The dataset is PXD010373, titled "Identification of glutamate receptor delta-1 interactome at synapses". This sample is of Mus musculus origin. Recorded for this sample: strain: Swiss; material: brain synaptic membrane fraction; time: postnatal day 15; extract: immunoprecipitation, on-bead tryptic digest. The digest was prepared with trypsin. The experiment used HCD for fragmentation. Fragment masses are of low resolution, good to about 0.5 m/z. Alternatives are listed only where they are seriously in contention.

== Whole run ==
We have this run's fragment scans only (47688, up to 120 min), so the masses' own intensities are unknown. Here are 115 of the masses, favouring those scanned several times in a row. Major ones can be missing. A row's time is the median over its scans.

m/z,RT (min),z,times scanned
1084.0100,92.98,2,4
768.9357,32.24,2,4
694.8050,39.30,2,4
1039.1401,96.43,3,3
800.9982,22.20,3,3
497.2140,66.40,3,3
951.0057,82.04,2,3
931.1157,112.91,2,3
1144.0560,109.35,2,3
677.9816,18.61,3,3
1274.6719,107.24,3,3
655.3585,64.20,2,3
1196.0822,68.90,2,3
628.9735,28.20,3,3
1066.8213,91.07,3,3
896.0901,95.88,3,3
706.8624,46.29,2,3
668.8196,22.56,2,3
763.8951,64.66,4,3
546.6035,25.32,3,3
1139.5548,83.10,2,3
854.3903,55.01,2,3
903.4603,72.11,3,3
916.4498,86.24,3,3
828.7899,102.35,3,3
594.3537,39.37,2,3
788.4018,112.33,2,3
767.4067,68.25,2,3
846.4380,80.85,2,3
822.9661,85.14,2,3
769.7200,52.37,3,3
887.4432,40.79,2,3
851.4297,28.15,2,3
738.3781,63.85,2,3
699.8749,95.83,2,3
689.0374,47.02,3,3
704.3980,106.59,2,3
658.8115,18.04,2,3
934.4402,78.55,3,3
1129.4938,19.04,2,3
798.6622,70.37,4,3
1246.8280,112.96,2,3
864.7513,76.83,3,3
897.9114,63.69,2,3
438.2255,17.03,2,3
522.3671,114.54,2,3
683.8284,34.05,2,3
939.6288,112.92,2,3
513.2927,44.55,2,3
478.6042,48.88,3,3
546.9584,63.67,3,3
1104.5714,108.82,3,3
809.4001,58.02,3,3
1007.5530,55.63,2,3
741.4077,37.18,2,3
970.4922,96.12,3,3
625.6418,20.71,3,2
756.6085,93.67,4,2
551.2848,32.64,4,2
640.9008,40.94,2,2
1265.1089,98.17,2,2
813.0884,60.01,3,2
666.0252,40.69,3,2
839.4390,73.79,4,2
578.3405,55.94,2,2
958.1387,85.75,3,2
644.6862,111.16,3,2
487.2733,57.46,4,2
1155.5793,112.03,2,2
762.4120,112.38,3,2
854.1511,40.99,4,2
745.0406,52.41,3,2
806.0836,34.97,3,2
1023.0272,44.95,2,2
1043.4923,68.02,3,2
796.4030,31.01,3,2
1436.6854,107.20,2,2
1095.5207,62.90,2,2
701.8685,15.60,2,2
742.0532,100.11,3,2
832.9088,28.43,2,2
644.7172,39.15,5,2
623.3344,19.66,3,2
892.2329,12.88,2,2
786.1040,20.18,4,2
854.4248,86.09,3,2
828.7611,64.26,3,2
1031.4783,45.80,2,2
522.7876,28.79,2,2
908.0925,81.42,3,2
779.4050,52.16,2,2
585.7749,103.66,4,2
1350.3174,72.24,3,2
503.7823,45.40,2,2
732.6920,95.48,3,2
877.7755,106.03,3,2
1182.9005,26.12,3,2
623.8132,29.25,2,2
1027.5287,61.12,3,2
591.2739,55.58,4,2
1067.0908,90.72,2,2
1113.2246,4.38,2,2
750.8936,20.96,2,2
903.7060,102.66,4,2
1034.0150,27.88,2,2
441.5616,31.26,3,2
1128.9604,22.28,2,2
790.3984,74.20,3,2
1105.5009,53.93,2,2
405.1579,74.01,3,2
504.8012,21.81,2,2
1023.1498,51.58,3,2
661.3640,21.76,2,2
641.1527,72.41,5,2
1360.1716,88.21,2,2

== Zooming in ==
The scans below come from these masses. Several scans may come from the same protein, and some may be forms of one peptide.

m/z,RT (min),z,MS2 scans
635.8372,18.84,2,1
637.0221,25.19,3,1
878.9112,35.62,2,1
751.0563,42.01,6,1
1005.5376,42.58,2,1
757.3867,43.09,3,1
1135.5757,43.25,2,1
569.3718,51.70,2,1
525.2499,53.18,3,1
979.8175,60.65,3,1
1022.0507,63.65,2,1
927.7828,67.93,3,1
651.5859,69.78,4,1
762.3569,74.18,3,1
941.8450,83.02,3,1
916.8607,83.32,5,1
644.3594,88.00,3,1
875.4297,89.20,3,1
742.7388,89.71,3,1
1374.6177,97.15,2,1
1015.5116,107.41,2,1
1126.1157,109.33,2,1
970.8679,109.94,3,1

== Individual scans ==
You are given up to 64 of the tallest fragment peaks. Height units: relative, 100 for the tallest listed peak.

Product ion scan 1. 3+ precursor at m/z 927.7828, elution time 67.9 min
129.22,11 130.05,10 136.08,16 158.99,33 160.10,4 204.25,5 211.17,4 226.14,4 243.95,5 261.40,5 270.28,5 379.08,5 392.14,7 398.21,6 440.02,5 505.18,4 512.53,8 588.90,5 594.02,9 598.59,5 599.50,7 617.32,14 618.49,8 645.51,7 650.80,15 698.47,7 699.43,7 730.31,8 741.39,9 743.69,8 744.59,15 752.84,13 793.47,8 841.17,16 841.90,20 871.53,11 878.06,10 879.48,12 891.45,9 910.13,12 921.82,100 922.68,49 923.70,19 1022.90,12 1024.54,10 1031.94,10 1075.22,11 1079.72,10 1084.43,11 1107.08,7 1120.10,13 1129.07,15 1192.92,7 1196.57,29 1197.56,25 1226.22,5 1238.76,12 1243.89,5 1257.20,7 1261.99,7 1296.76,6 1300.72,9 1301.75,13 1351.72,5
Peak annotations: 617.32 is y5; 1024.54 is y8; 1196.57 is y10; 741.39 is y12^2+; 270.28 is b2; 698.47 is b6; 398.21 is b7^2+; 512.53 is b9^2+; 594.02 is b10^2+; 1300.72 is b11; 650.80 is b11^2+; 743.69 is b12^2+; 793.47 is b13^2+; 879.48 is b15^2+; 129.22 is y1-H2O; 921.82 is prec-H2O^3+; 136.08 is imm(Y); 158.99 is imm(W); 618.49 is y5 iso1; 1197.56 is y10 iso1
Possible peptides: {"LRPISMPVEYNWVGDYEDPNKMK": "fairly high, 90%"}
Source protein: Connector enhancer of kinase suppressor of ras 2 (Cnksr2, Q80YA9)

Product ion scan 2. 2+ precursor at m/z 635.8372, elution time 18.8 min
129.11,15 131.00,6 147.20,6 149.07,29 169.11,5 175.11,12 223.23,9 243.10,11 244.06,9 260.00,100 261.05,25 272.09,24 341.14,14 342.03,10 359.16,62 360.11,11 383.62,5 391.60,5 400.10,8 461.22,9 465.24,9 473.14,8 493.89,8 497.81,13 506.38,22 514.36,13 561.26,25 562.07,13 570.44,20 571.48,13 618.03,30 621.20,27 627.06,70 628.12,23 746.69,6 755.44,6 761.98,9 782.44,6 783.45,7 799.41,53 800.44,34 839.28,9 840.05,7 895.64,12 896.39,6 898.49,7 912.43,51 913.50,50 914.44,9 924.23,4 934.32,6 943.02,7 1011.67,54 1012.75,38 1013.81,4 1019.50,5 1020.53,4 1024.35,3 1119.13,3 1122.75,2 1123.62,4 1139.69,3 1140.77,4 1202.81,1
Peak annotations: 175.11 is y1; 272.09 is y2; 514.36 is y5; 799.41 is y8; 912.43 is y9; 1011.67 is y10; 506.38 is y10^2+; 1139.69 is y11; 570.44 is y11^2+; 260.00 is b2; 359.16 is b3; 782.44 is y8-NH3; 1122.75 is y11-NH3; 243.10 is b2-NH3; 341.14 is b3-H2O; 627.06 is prec-H2O^2+; 360.11 is b3 iso1; 800.44 is y8 iso1; 1012.75 is y10 iso1
Possible peptides: {"MQVLNGNGGKPR": "high, 99%"}
Source protein: Connector enhancer of kinase suppressor of ras 2 (Cnksr2, Q80YA9)

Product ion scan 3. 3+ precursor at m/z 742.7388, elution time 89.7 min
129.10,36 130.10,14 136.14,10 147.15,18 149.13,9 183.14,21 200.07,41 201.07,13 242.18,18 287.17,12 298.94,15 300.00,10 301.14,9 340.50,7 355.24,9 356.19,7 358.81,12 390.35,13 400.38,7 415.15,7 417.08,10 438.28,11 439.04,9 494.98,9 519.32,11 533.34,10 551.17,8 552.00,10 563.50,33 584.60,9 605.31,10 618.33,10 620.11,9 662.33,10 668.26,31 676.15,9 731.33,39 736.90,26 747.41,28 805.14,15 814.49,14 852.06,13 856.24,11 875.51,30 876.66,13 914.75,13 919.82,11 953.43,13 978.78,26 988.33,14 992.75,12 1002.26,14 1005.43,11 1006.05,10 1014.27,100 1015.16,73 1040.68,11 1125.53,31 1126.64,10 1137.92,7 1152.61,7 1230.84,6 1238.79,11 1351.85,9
Peak annotations: 147.15 is y1; 390.35 is y3; 519.32 is y4; 618.33 is y5; 747.41 is y6; 875.51 is y7; 438.28 is y7^2+; 988.33 is y8; 494.98 is y8^2+; 551.17 is y9^2+; 1230.84 is y10; 978.78 is y16^2+; 1014.27 is y17^2+; 200.07 is b2; 400.38 is b4; 1125.53 is b10; 563.50 is b10^2+; 1238.79 is b11; 620.11 is b11^2+; 1351.85 is b12; 805.14 is b14^2+; 1040.68 is b18^2+; 129.10 is y1-H2O; 183.14 is b2-NH3; 731.33 is b13-H2O^2+; 736.90 is prec-H2O^3+; 876.66 is y7 iso1; 1126.64 is b10 iso1
Possible peptides: {"AQAEVDRLLEILKEVENEK": "high, 99%"}
Source protein: ERC protein 2 (Erc2, Q6PH08)

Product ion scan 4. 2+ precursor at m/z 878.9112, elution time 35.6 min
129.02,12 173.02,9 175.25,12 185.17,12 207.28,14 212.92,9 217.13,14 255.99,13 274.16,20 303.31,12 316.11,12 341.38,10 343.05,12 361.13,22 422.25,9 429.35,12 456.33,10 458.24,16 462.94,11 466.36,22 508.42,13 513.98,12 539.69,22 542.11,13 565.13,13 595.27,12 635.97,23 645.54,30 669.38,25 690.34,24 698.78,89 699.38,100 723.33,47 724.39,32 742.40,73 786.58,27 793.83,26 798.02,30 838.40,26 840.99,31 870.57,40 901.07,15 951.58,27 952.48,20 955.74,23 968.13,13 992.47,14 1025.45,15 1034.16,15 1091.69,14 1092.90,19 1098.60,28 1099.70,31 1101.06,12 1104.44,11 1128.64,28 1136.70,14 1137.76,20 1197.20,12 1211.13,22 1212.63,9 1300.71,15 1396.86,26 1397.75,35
Peak annotations: 303.31 is y2; 466.36 is y3; 595.27 is y4; 723.33 is y5; 838.40 is y6; 951.58 is y7; 1098.60 is y8; 1396.86 is y11; 698.78 is y11^2+; 742.40 is y12^2+; 274.16 is b3; 361.13 is b4; 458.24 is b5; 798.02 is y13-H2O^2+; 952.48 is y7 iso1
Possible peptides: {"GSESPNSFLDQEYRK": "high, 99%"}
Source protein: Connector enhancer of kinase suppressor of ras 2 (Cnksr2, Q80YA9)

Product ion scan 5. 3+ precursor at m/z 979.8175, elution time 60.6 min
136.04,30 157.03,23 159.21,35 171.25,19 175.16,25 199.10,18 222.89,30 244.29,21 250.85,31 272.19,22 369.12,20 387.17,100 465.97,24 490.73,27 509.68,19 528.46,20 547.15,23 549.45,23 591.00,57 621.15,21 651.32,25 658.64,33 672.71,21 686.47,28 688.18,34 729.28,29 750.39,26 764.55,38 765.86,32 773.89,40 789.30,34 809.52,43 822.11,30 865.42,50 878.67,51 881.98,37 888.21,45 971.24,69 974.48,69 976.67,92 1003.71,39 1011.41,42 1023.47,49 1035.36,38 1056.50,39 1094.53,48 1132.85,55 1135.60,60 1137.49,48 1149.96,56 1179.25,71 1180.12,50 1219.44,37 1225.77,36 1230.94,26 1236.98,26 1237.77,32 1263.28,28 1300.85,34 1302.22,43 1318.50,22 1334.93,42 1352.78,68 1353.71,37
Peak annotations: 175.16 is y1; 387.17 is y6^2+; 888.21 is y7; 509.68 is y8^2+; 1352.78 is y11; 1334.93 is y22^2+; 1023.47 is b9; 651.32 is b11^2+; 822.11 is b14^2+; 1318.50 is b22^2+; 157.03 is y1-H2O; 136.04 is imm(Y); 159.21 is imm(W); 1353.71 is y11 iso1
Possible peptides: {"LRPISMPVEYNWVGDYEDPNKMKR": "fairly high, 90%"}
Source protein: Connector enhancer of kinase suppressor of ras 2 (Cnksr2, Q80YA9)

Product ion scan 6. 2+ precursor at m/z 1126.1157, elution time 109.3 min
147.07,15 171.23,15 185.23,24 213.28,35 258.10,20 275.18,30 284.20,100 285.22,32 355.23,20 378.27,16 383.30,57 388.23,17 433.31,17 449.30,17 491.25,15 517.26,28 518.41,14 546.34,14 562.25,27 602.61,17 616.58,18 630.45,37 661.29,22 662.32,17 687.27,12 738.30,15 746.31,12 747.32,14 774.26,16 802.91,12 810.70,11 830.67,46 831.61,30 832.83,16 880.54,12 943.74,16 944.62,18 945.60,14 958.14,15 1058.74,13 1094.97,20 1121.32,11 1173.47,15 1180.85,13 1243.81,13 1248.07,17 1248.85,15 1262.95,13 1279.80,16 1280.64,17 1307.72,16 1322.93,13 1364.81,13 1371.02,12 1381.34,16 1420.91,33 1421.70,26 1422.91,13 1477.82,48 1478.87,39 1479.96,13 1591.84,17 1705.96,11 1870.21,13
Peak annotations: 147.07 is y1; 275.18 is y2; 388.23 is y3; 517.26 is y4; 630.45 is y5; 830.67 is y7; 943.74 is y8; 1058.74 is y9; 1420.91 is y13; 1477.82 is y14; 1705.96 is y16; 213.28 is b2; 284.20 is b3; 383.30 is b4; 546.34 is b5; 661.29 is b6; 774.26 is b7; 258.10 is y2-NH3; 185.23 is a2; 355.23 is a4; 1280.64 is a13; 1478.87 is y14 iso1
Possible peptides: {"VIAVYDLGGGTFDISILEIQK": "high, 99%"}
Source protein: Stress-70 protein, mitochondrial (Hspa9, P38647)

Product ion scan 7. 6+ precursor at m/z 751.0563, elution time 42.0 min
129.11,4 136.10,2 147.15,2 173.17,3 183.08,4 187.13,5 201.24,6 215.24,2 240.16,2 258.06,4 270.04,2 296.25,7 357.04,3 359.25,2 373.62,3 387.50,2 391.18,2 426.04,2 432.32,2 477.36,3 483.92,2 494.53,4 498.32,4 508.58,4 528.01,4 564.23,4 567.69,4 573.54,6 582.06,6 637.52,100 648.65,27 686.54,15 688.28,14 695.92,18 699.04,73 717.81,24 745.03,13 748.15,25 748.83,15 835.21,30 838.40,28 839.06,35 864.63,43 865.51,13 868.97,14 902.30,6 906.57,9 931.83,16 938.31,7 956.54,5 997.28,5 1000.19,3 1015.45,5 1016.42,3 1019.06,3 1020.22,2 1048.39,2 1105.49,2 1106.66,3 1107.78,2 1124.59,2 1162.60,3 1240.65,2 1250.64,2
Peak annotations: -
Possible peptides: no peptide assigned

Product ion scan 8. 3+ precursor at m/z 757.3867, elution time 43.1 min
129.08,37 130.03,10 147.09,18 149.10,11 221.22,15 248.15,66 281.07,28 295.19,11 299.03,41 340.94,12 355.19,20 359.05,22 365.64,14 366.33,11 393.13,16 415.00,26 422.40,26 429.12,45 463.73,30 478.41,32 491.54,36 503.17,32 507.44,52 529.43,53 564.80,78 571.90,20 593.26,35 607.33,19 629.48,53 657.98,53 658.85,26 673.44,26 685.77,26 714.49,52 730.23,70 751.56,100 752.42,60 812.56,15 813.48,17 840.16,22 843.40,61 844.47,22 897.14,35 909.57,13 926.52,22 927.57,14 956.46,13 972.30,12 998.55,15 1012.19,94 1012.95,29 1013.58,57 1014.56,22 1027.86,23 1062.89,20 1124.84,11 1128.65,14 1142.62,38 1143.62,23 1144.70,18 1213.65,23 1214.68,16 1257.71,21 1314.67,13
Peak annotations: 147.09 is y1; 248.15 is y2; 478.41 is y4; 593.26 is y5; 730.23 is y6; 365.64 is y6^2+; 843.40 is y7; 422.40 is y7^2+; 956.46 is y8; 1013.58 is y9; 507.44 is y9^2+; 1142.62 is y10; 571.90 is y10^2+; 1213.65 is y11; 607.33 is y11^2+; 812.56 is b7; 926.52 is b8; 463.73 is b8^2+; 529.43 is b9^2+; 1128.65 is b10; 564.80 is b10^2+; 1257.71 is b11; 629.48 is b11^2+; 1314.67 is b12; 657.98 is b12^2+; 714.49 is b13^2+; 897.14 is b16^2+; 1012.19 is b18^2+; 129.08 is y1-H2O; 751.56 is prec-H2O^3+; 844.47 is y7 iso1; 927.57 is b8 iso1; 1014.56 is y9 iso1; 1143.62 is y10 iso1; 1214.68 is y11 iso1
Possible peptides: {"KERVEAVNMAEGIIHDTETK": "high, 99%"}
Source protein: Stress-70 protein, mitochondrial (Hspa9, P38647)

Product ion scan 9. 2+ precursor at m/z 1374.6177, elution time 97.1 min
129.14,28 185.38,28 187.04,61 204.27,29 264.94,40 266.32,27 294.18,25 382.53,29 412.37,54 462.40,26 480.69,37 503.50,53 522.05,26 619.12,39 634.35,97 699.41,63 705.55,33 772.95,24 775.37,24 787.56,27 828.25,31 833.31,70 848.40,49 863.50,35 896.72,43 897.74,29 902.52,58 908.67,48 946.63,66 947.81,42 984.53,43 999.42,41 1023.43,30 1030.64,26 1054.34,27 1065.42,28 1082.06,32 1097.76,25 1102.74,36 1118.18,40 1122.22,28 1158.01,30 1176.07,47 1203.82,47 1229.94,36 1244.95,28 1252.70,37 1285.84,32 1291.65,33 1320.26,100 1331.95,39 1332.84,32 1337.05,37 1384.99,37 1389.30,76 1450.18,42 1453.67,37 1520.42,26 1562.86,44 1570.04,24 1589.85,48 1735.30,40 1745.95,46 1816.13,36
Peak annotations: 503.50 is y5; 634.35 is y6; 705.55 is y7; 833.31 is y8; 946.63 is y9; 1203.82 is y11; 1589.85 is y14; 1816.13 is y16; 908.67 is y16^2+; 412.37 is b3; 1030.64 is b9; 699.41 is b6-H2O; 947.81 is y9 iso1
Possible peptides: {"TYFFSAESPEEQEAWIQAMGEAAR": "high, 99%"}
Source protein: Pleckstrin homology domain-containing family A member 6 (Plekha6, Q7TQG1)

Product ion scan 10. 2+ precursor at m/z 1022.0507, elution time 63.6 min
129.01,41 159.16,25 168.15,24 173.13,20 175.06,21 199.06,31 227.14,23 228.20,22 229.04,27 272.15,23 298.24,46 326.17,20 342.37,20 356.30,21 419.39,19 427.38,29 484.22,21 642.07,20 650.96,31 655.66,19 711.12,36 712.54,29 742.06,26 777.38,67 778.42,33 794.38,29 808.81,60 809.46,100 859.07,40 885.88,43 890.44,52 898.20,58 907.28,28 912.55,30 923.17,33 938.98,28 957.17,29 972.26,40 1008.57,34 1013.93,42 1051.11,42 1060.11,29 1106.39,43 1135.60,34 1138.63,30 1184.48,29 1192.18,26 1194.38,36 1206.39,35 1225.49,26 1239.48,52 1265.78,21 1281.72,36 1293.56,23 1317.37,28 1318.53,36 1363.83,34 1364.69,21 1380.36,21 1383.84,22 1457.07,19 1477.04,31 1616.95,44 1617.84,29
Peak annotations: 711.12 is y12^2+; 1616.95 is y14; 923.17 is y16^2+; 199.06 is b2; 298.24 is b3; 427.38 is b4; 1138.63 is b11; 129.01 is y1-H2O; 777.38 is y6 or b8; 1363.83 is y11 or b13; 1013.93 is prec-NH3^2+; 1617.84 is y14 iso1
Possible peptides: {"VVVEPVGPVDFQPETFRK": "fairly high, 90%"}
Source protein: Large ribosomal subunit protein mL37 (Mrpl37, Q921S7)

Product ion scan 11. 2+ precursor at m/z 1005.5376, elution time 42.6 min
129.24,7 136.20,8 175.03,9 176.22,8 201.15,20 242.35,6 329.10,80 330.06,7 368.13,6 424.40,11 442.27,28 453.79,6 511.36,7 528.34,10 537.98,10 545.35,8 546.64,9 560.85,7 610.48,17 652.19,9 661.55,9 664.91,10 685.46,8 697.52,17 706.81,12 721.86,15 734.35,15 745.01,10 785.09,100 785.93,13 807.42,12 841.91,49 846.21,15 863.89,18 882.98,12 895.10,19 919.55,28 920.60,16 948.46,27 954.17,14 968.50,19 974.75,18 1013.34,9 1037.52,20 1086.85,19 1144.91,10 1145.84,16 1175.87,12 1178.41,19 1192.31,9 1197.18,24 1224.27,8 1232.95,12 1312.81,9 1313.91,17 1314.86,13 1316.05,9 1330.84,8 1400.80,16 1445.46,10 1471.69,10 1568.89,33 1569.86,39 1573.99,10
Peak annotations: 919.55 is y8; 1145.84 is y10; 1313.91 is y12; 1400.80 is y13; 1471.69 is y14; 1568.89 is y15; 785.09 is y15^2+; 841.91 is y16^2+; 201.15 is b2; 329.10 is b3; 442.27 is b4; 610.48 is b6; 697.52 is b7; 129.24 is y1-H2O; 424.40 is b4-H2O; 511.36 is a5; 136.20 is imm(Y); 920.60 is y8 iso1; 1314.86 is y12 iso1; 1569.86 is y15 iso1
Possible peptides: {"SLQLPASPAPEPSTRPAYK": "fairly high, 90%"}
Source protein: Pleckstrin homology domain-containing family A member 6 (Plekha6, Q7TQG1)

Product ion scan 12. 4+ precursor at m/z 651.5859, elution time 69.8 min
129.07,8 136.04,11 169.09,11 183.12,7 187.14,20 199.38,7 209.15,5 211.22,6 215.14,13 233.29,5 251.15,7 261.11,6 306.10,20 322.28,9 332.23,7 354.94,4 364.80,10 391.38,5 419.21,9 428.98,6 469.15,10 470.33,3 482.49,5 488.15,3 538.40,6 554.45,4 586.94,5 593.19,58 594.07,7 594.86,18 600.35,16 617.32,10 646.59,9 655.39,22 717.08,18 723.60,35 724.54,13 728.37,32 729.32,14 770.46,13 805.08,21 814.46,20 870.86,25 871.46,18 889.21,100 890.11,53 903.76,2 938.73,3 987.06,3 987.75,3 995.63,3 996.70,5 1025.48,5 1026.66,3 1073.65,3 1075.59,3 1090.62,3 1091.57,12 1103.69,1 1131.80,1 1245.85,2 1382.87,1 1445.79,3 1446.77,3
Peak annotations: 1445.79 is y12; 723.60 is y12^2+; 805.08 is y13^2+; 889.21 is y15^2+; 593.19 is y15^3+; 938.73 is y16^2+; 209.15 is b2; 322.28 is b3; 469.15 is b4; 600.35 is b5; 728.37 is b6; 364.80 is b6^2+; 995.63 is b9; 129.07 is y1-H2O; 136.04 is imm(Y); 470.33 is b4 iso1; 729.32 is b6 iso1; 1446.77 is y12 iso1
Possible peptides: {"AHLFMQVPAYPEVFRDGLHTFK": "fairly high, 90%"}
Source protein: Pleckstrin homology domain-containing family A member 6 (Plekha6, Q7TQG1)

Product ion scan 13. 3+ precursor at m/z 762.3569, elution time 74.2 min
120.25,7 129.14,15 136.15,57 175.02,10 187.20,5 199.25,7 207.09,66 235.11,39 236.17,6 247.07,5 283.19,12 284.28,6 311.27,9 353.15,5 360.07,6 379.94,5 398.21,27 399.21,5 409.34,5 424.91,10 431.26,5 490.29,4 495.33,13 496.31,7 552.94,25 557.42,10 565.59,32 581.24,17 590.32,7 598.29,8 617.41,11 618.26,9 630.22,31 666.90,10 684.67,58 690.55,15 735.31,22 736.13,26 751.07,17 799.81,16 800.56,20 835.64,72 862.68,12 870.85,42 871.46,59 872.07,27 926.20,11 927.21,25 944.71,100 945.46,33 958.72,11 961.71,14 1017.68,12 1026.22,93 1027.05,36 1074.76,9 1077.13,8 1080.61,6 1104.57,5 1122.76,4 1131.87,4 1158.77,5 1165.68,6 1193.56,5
Peak annotations: 175.02 is y1; 495.33 is y7^2+; 1104.57 is y8; 552.94 is y8^2+; 666.90 is y10^2+; 735.31 is y11^2+; 799.81 is y12^2+; 835.64 is y13^2+; 557.42 is y13^3+; 870.85 is y14^2+; 581.24 is y14^3+; 944.71 is y15^2+; 630.22 is y15^3+; 1026.22 is y16^2+; 684.67 is y16^3+; 235.11 is b2; 398.21 is b3; 598.29 is b5-H2O; 207.09 is a2; 120.25 is imm(F); 136.15 is imm(Y); 399.21 is b3 iso1
Possible peptides: {"SFYFAAEHLDDMNRWLNR": "high, 99%"}
Source protein: Connector enhancer of kinase suppressor of ras 2 (Cnksr2, Q80YA9)

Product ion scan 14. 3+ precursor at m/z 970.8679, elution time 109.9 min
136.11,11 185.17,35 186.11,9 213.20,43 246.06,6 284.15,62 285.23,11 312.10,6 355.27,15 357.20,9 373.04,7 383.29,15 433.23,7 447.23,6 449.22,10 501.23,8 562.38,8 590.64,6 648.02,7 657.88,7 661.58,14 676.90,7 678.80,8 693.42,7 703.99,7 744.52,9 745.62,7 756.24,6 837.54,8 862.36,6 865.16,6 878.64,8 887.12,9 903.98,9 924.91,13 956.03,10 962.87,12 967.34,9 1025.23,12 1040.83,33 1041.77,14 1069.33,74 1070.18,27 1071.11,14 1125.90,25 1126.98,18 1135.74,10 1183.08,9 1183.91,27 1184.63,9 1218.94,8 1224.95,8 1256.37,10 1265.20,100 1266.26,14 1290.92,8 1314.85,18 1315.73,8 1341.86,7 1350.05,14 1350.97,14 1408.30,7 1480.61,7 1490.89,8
Against scan 6, this peptide measures about 659.37 Da heavier. Shared peaks include that scan's b2, b3 and b4.
Peak annotations: 246.06 is y2; 1040.83 is y19^2+; 1069.33 is y20^2+; 1125.90 is y21^2+; 1183.08 is y22^2+; 1350.05 is y25^2+; 213.20 is b2; 284.15 is b3; 383.29 is b4; 357.20 is y3-H2O; 185.17 is a2; 355.27 is a4; 136.11 is imm(Y)
Possible peptides: {"VIAVYDLGGGTFDISILEIQKGVFEVK": "fairly high, 90%"}
Source protein: Stress-70 protein, mitochondrial (Hspa9, P38647)

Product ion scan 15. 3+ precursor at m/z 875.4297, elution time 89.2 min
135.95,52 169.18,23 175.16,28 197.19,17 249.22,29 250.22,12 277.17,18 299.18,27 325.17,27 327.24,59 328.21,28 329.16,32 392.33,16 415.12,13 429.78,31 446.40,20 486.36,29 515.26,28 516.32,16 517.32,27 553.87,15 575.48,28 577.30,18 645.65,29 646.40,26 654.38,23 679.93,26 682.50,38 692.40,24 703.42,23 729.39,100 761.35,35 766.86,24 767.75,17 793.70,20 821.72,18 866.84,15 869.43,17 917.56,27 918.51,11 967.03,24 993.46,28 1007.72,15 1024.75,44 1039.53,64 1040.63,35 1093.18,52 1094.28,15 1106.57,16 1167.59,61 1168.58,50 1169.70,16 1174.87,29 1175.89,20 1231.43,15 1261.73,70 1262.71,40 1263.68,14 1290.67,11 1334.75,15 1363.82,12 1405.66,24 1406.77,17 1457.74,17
Peak annotations: 175.16 is y1; 329.16 is y3; 515.26 is y4; 761.35 is y6; 1039.53 is y8; 1167.59 is y9; 1363.82 is y11; 682.50 is y11^2+; 1174.87 is y20^2+; 1231.43 is y21^2+; 277.17 is b2; 392.33 is b3; 1261.73 is b11; 679.93 is b12^2+; 1457.74 is b13; 729.39 is b13^2+; 793.70 is b14^2+; 249.22 is a2; 869.43 is prec-H2O^3+; 135.95 is imm(Y); 1040.63 is y8 iso1; 1168.58 is y9 iso1; 1262.71 is b11 iso1
Possible peptides: {"YLDSLRVPDSDPVQYDFVWGPR": "high, 99%"}
Source protein: Melanoma-associated antigen E1 (Magee1, Q6PCZ4)

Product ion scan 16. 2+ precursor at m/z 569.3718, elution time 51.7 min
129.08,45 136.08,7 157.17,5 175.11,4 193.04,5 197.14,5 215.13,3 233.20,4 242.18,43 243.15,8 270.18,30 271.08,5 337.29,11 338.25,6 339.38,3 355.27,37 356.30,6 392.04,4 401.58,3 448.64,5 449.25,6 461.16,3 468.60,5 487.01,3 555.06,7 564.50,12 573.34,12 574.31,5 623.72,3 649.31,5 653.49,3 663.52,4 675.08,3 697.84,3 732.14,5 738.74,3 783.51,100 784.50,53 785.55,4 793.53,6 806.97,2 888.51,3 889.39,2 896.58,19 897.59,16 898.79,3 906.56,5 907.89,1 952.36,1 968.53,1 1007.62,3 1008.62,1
Peak annotations: 783.51 is y7; 896.58 is y8; 242.18 is b2; 129.08 is y1-H2O; 564.50 is y5-NH3; 1007.62 is y9-NH3; 337.29 is b3-H2O; 653.49 is b6-NH3; 355.27 is y3 or b3; 784.50 is y7 iso1; 1008.62 is y9-NH3 iso1
Possible peptides: {"IKLTTLLAHK": "low, 60%", "IKIPIPTSLR": "very low, 20%"}
Source protein: WD repeat-containing protein 91 (Wdr91, Q7TMQ7), if the peptide is right

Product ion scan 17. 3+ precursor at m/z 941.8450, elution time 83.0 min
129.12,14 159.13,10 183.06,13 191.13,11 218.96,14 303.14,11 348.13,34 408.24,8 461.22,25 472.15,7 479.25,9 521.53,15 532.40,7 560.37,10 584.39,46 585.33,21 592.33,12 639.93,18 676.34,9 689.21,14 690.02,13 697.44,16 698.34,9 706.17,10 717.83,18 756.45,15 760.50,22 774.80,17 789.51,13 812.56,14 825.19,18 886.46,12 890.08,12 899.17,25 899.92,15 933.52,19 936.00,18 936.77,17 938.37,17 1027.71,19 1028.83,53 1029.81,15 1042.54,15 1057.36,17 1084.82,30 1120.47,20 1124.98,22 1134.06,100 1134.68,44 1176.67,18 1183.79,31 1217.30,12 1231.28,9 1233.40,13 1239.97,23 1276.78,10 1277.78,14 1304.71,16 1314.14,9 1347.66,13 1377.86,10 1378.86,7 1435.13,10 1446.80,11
Peak annotations: 303.14 is y2; 584.39 is y5; 697.44 is y6; 812.56 is y7; 1028.83 is y9; 1276.78 is y11; 1446.80 is y13; 592.33 is b6; 760.50 is b8; 1027.71 is b11; 639.93 is b14^2+; 1377.86 is b15; 774.80 is b17^2+; 825.19 is b18^2+; 936.00 is prec-H2O^3+; 585.33 is y5 iso1; 698.34 is y6 iso1; 1029.81 is y9 iso1; 1378.86 is b15 iso1
Possible peptides: {"AQAALHPAPLGPPGVGLTFSEDIPALQR": "high, 98%"}
Source protein: Leucine zipper putative tumor suppressor 1 (Lzts1, P60853)

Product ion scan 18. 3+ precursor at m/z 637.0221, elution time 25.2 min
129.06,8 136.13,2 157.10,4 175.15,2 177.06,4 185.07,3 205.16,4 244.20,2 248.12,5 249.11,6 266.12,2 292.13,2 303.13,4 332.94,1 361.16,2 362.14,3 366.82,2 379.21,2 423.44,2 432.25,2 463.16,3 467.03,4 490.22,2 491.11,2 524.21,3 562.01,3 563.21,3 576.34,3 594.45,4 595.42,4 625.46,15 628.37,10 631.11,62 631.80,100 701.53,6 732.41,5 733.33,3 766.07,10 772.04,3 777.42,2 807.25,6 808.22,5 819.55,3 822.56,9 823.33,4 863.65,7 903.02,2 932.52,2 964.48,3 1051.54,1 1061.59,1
Peak annotations: 175.15 is y1; 303.13 is y2; 432.25 is y3; 732.41 is y6; 366.82 is y6^2+; 932.52 is y8; 467.03 is y8^2+; 1061.59 is y9; 595.42 is y10^2+; 701.53 is y12^2+; 766.07 is y13^2+; 822.56 is y14^2+; 266.12 is b2; 379.21 is b3; 157.10 is y1-H2O; 248.12 is b2-H2O; 249.11 is b2-NH3; 362.14 is b3-NH3; 491.11 is b4-NH3; 733.33 is y6 iso1
Possible peptides: {"QHIEVLKESLTAKEQR": "high, 99%"}
Source protein: ERC protein 2 (Erc2, Q6PH08) (or a close relative)

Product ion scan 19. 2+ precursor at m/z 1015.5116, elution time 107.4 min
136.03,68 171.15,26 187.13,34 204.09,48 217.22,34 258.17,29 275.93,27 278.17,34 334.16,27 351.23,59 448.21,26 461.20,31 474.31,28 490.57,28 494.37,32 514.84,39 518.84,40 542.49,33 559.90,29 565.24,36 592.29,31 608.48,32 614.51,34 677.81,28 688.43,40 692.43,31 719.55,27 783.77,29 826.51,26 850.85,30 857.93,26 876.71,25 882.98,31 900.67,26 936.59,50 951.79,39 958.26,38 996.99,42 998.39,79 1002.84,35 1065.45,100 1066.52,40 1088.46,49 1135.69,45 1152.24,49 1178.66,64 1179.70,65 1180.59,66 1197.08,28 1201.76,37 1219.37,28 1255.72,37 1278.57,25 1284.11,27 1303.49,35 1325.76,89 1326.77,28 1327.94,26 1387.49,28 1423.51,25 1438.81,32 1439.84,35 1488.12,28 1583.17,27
Peak annotations: 204.09 is y2; 351.23 is y3; 692.43 is y6; 936.59 is y8; 1065.45 is y9; 1178.66 is y10; 1325.76 is y11; 1438.81 is y12; 171.15 is b2; 334.16 is b3; 448.21 is b4; 592.29 is b6; 688.43 is b7-NH3; 136.03 is imm(Y); 1066.52 is y9 iso1; 1326.77 is y11 iso1; 1439.84 is y12 iso1
Possible peptides: {"LGYNSGLFLEDELDIFGK": "high, 99%"}
Source protein: Mediator of RNA polymerase II transcription subunit 13-like (Med13l, Q6JPI3)

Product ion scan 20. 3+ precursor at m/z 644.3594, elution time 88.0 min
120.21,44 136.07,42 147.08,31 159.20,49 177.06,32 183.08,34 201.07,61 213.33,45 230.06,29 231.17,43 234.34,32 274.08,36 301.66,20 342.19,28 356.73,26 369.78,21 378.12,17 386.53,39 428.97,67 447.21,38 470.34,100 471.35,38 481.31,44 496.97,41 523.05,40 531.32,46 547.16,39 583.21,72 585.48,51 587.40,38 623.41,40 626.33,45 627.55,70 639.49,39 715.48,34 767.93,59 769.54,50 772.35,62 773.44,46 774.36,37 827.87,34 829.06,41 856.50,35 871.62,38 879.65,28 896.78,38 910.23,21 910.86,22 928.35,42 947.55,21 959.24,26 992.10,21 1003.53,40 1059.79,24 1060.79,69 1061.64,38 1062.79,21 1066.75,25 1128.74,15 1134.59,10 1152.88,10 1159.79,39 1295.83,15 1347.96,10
Peak annotations: 147.08 is y1; 470.34 is y4; 583.21 is y5; 769.54 is y6; 856.50 is y7; 428.97 is y7^2+; 1003.53 is y8; 1060.79 is y9; 1159.79 is y10; 772.35 is b7; 871.62 is b8; 928.35 is b9; 120.21 is imm(F); 159.20 is imm(W); 471.35 is y4 iso1; 1061.64 is y9 iso1
Possible peptides: {"KDAVETQVGFSWLPLLK": "high, 99%"}
Source protein: Dedicator of cytokinesis protein 9 (Dock9, Q8BIK4)

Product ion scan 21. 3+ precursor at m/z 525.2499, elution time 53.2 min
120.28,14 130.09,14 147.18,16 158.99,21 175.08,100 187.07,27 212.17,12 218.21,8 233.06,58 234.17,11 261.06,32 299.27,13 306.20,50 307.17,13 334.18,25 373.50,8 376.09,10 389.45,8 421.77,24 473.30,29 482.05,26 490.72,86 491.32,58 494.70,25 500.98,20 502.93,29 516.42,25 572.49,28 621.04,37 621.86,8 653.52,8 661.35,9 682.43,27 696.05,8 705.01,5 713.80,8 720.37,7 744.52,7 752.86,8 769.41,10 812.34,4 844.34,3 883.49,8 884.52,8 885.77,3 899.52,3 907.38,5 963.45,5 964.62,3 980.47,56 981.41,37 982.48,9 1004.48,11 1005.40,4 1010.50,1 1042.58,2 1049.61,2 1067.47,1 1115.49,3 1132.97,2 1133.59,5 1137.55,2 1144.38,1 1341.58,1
Peak annotations: 175.08 is y1; 682.43 is y5; 769.41 is y6; 883.49 is y7; 980.47 is y8; 490.72 is y8^2+; 572.49 is y9^2+; 621.04 is y10^2+; 713.80 is y11^2+; 334.18 is b2; 963.45 is y8-NH3; 705.01 is y11-H2O^2+; 306.20 is a2; 376.09 is y6-H2O^2+ or y9-H2O^3+; 158.99 is imm(W); 964.62 is y8-NH3 iso1; 981.41 is y8 iso1
Possible peptides: {"FWPYPNSPSWHR": "high, 99%"}
Source protein: Pleckstrin homology domain-containing family A member 6 (Plekha6, Q7TQG1)

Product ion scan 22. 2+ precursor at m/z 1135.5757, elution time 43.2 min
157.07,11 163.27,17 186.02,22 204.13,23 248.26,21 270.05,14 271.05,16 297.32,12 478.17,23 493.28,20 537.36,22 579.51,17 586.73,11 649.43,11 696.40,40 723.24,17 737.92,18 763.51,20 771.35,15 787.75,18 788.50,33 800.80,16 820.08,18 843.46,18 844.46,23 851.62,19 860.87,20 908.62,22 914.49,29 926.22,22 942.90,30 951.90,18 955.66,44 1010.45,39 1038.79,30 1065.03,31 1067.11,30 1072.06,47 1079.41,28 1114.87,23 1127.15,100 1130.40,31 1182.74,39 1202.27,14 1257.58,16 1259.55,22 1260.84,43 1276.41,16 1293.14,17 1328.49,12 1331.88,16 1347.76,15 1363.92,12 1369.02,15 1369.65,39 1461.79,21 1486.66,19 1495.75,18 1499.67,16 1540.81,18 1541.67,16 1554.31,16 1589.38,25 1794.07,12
The same neutral mass as scan 8, at another charge and at about the same time. Shared peaks include scan 8's b11, y2, y4 and y7.
Peak annotations: 248.26 is y2; 478.17 is y4; 843.46 is y7; 1257.58 is b11; 1540.81 is b14; 696.40 is b6-NH3; 908.62 is b8-H2O; 1541.67 is b14 iso1
Possible peptides: {"KERVEAVNMAEGIIHDTETK": "fairly high, 90%"}
Source protein: Stress-70 protein, mitochondrial (Hspa9, P38647)

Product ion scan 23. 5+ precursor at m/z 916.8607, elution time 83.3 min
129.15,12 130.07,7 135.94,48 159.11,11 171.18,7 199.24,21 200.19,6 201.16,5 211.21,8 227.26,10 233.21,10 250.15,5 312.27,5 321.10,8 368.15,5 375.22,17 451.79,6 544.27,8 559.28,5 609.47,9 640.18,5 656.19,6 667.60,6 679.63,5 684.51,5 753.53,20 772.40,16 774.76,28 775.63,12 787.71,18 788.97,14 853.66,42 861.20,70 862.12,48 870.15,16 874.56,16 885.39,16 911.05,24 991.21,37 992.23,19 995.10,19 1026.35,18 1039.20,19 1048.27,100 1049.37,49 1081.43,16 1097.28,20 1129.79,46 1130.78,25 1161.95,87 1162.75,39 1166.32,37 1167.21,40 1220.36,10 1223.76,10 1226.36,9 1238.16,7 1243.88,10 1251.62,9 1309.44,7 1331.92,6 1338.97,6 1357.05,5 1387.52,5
Peak annotations: 544.27 is y4; 772.40 is y6; 885.39 is y7; 1026.35 is y17^2+; 1161.95 is y20^2+; 774.76 is y20^3+; 787.71 is b14^2+; 861.20 is b15^2+; 991.21 is b17^2+; 1048.27 is b18^2+; 1129.79 is b19^2+; 753.53 is b19^3+; 135.94 is imm(Y)
Possible peptides: {"YDYLGDRRPVPAGLFPYNYPSSPTVHDKMDELLDLQLQR at M+1": "fairly high, 90%"}
Source protein: Pleckstrin homology domain-containing family A member 6 (Plekha6, Q7TQG1)

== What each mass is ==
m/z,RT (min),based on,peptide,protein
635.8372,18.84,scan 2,MQVLNGNGGKPR,Cnksr2
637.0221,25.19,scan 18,QHIEVLKESLTAKEQR,Erc2 (or a close relative)
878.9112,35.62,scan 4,GSESPNSFLDQEYRK,Cnksr2
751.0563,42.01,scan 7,not assigned,-
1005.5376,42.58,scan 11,SLQLPASPAPEPSTRPAYK,Plekha6
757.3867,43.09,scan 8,KERVEAVNMAEGIIHDTETK,Hspa9
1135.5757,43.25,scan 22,KERVEAVNMAEGIIHDTETK,Hspa9
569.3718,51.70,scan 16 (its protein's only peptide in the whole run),IKLTTLLAHK (uncertain),"Wdr91, if the peptide is right (rests on one peptide)"
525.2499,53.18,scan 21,FWPYPNSPSWHR,Plekha6
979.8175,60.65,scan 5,LRPISMPVEYNWVGDYEDPNKMKR,Cnksr2
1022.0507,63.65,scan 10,VVVEPVGPVDFQPETFRK,Mrpl37
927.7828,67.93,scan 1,LRPISMPVEYNWVGDYEDPNKMK,Cnksr2
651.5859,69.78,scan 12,AHLFMQVPAYPEVFRDGLHTFK,Plekha6
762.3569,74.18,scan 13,SFYFAAEHLDDMNRWLNR,Cnksr2
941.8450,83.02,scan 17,AQAALHPAPLGPPGVGLTFSEDIPALQR,Lzts1
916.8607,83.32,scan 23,YDYLGDRRPVPAGLFPYNYPSSPTVHDKMDELLDLQLQR at M+1,Plekha6
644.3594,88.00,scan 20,KDAVETQVGFSWLPLLK,Dock9
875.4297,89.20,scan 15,YLDSLRVPDSDPVQYDFVWGPR,Magee1
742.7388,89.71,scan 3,AQAEVDRLLEILKEVENEK,Erc2
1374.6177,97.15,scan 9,TYFFSAESPEEQEAWIQAMGEAAR,Plekha6
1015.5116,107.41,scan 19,LGYNSGLFLEDELDIFGK,Med13l
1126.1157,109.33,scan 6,VIAVYDLGGGTFDISILEIQK,Hspa9
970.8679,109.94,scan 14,VIAVYDLGGGTFDISILEIQKGVFEVK,Hspa9

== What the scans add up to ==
- Scans 1, 2, 4, 5 and 13: 5 peptides of Connector enhancer of kinase suppressor of ras 2 (Cnksr2, Q80YA9). These scans cover residues 387-401, 437-460, 646-663 and 832-843 of its 1032 residues.
- Scans 3 and 18: 2 peptides of ERC protein 2 (Erc2, Q6PH08). These scans cover residues 469-484 and 722-740 of its 957 residues. 1 of the peptides could also come from a close relative.
- Scans 6, 8, 14 and 22: 3 peptides of Stress-70 protein, mitochondrial (Hspa9, P38647). These scans cover residues 239-265 and 576-595 of its 679 residues.
- Scans 9, 11, 12, 21 and 23: 5 peptides of Pleckstrin homology domain-containing family A member 6 (Plekha6, Q7TQG1). These scans cover residues 135-158, 509-547, 577-598, 829-840 and 967-985 of its 1173 residues.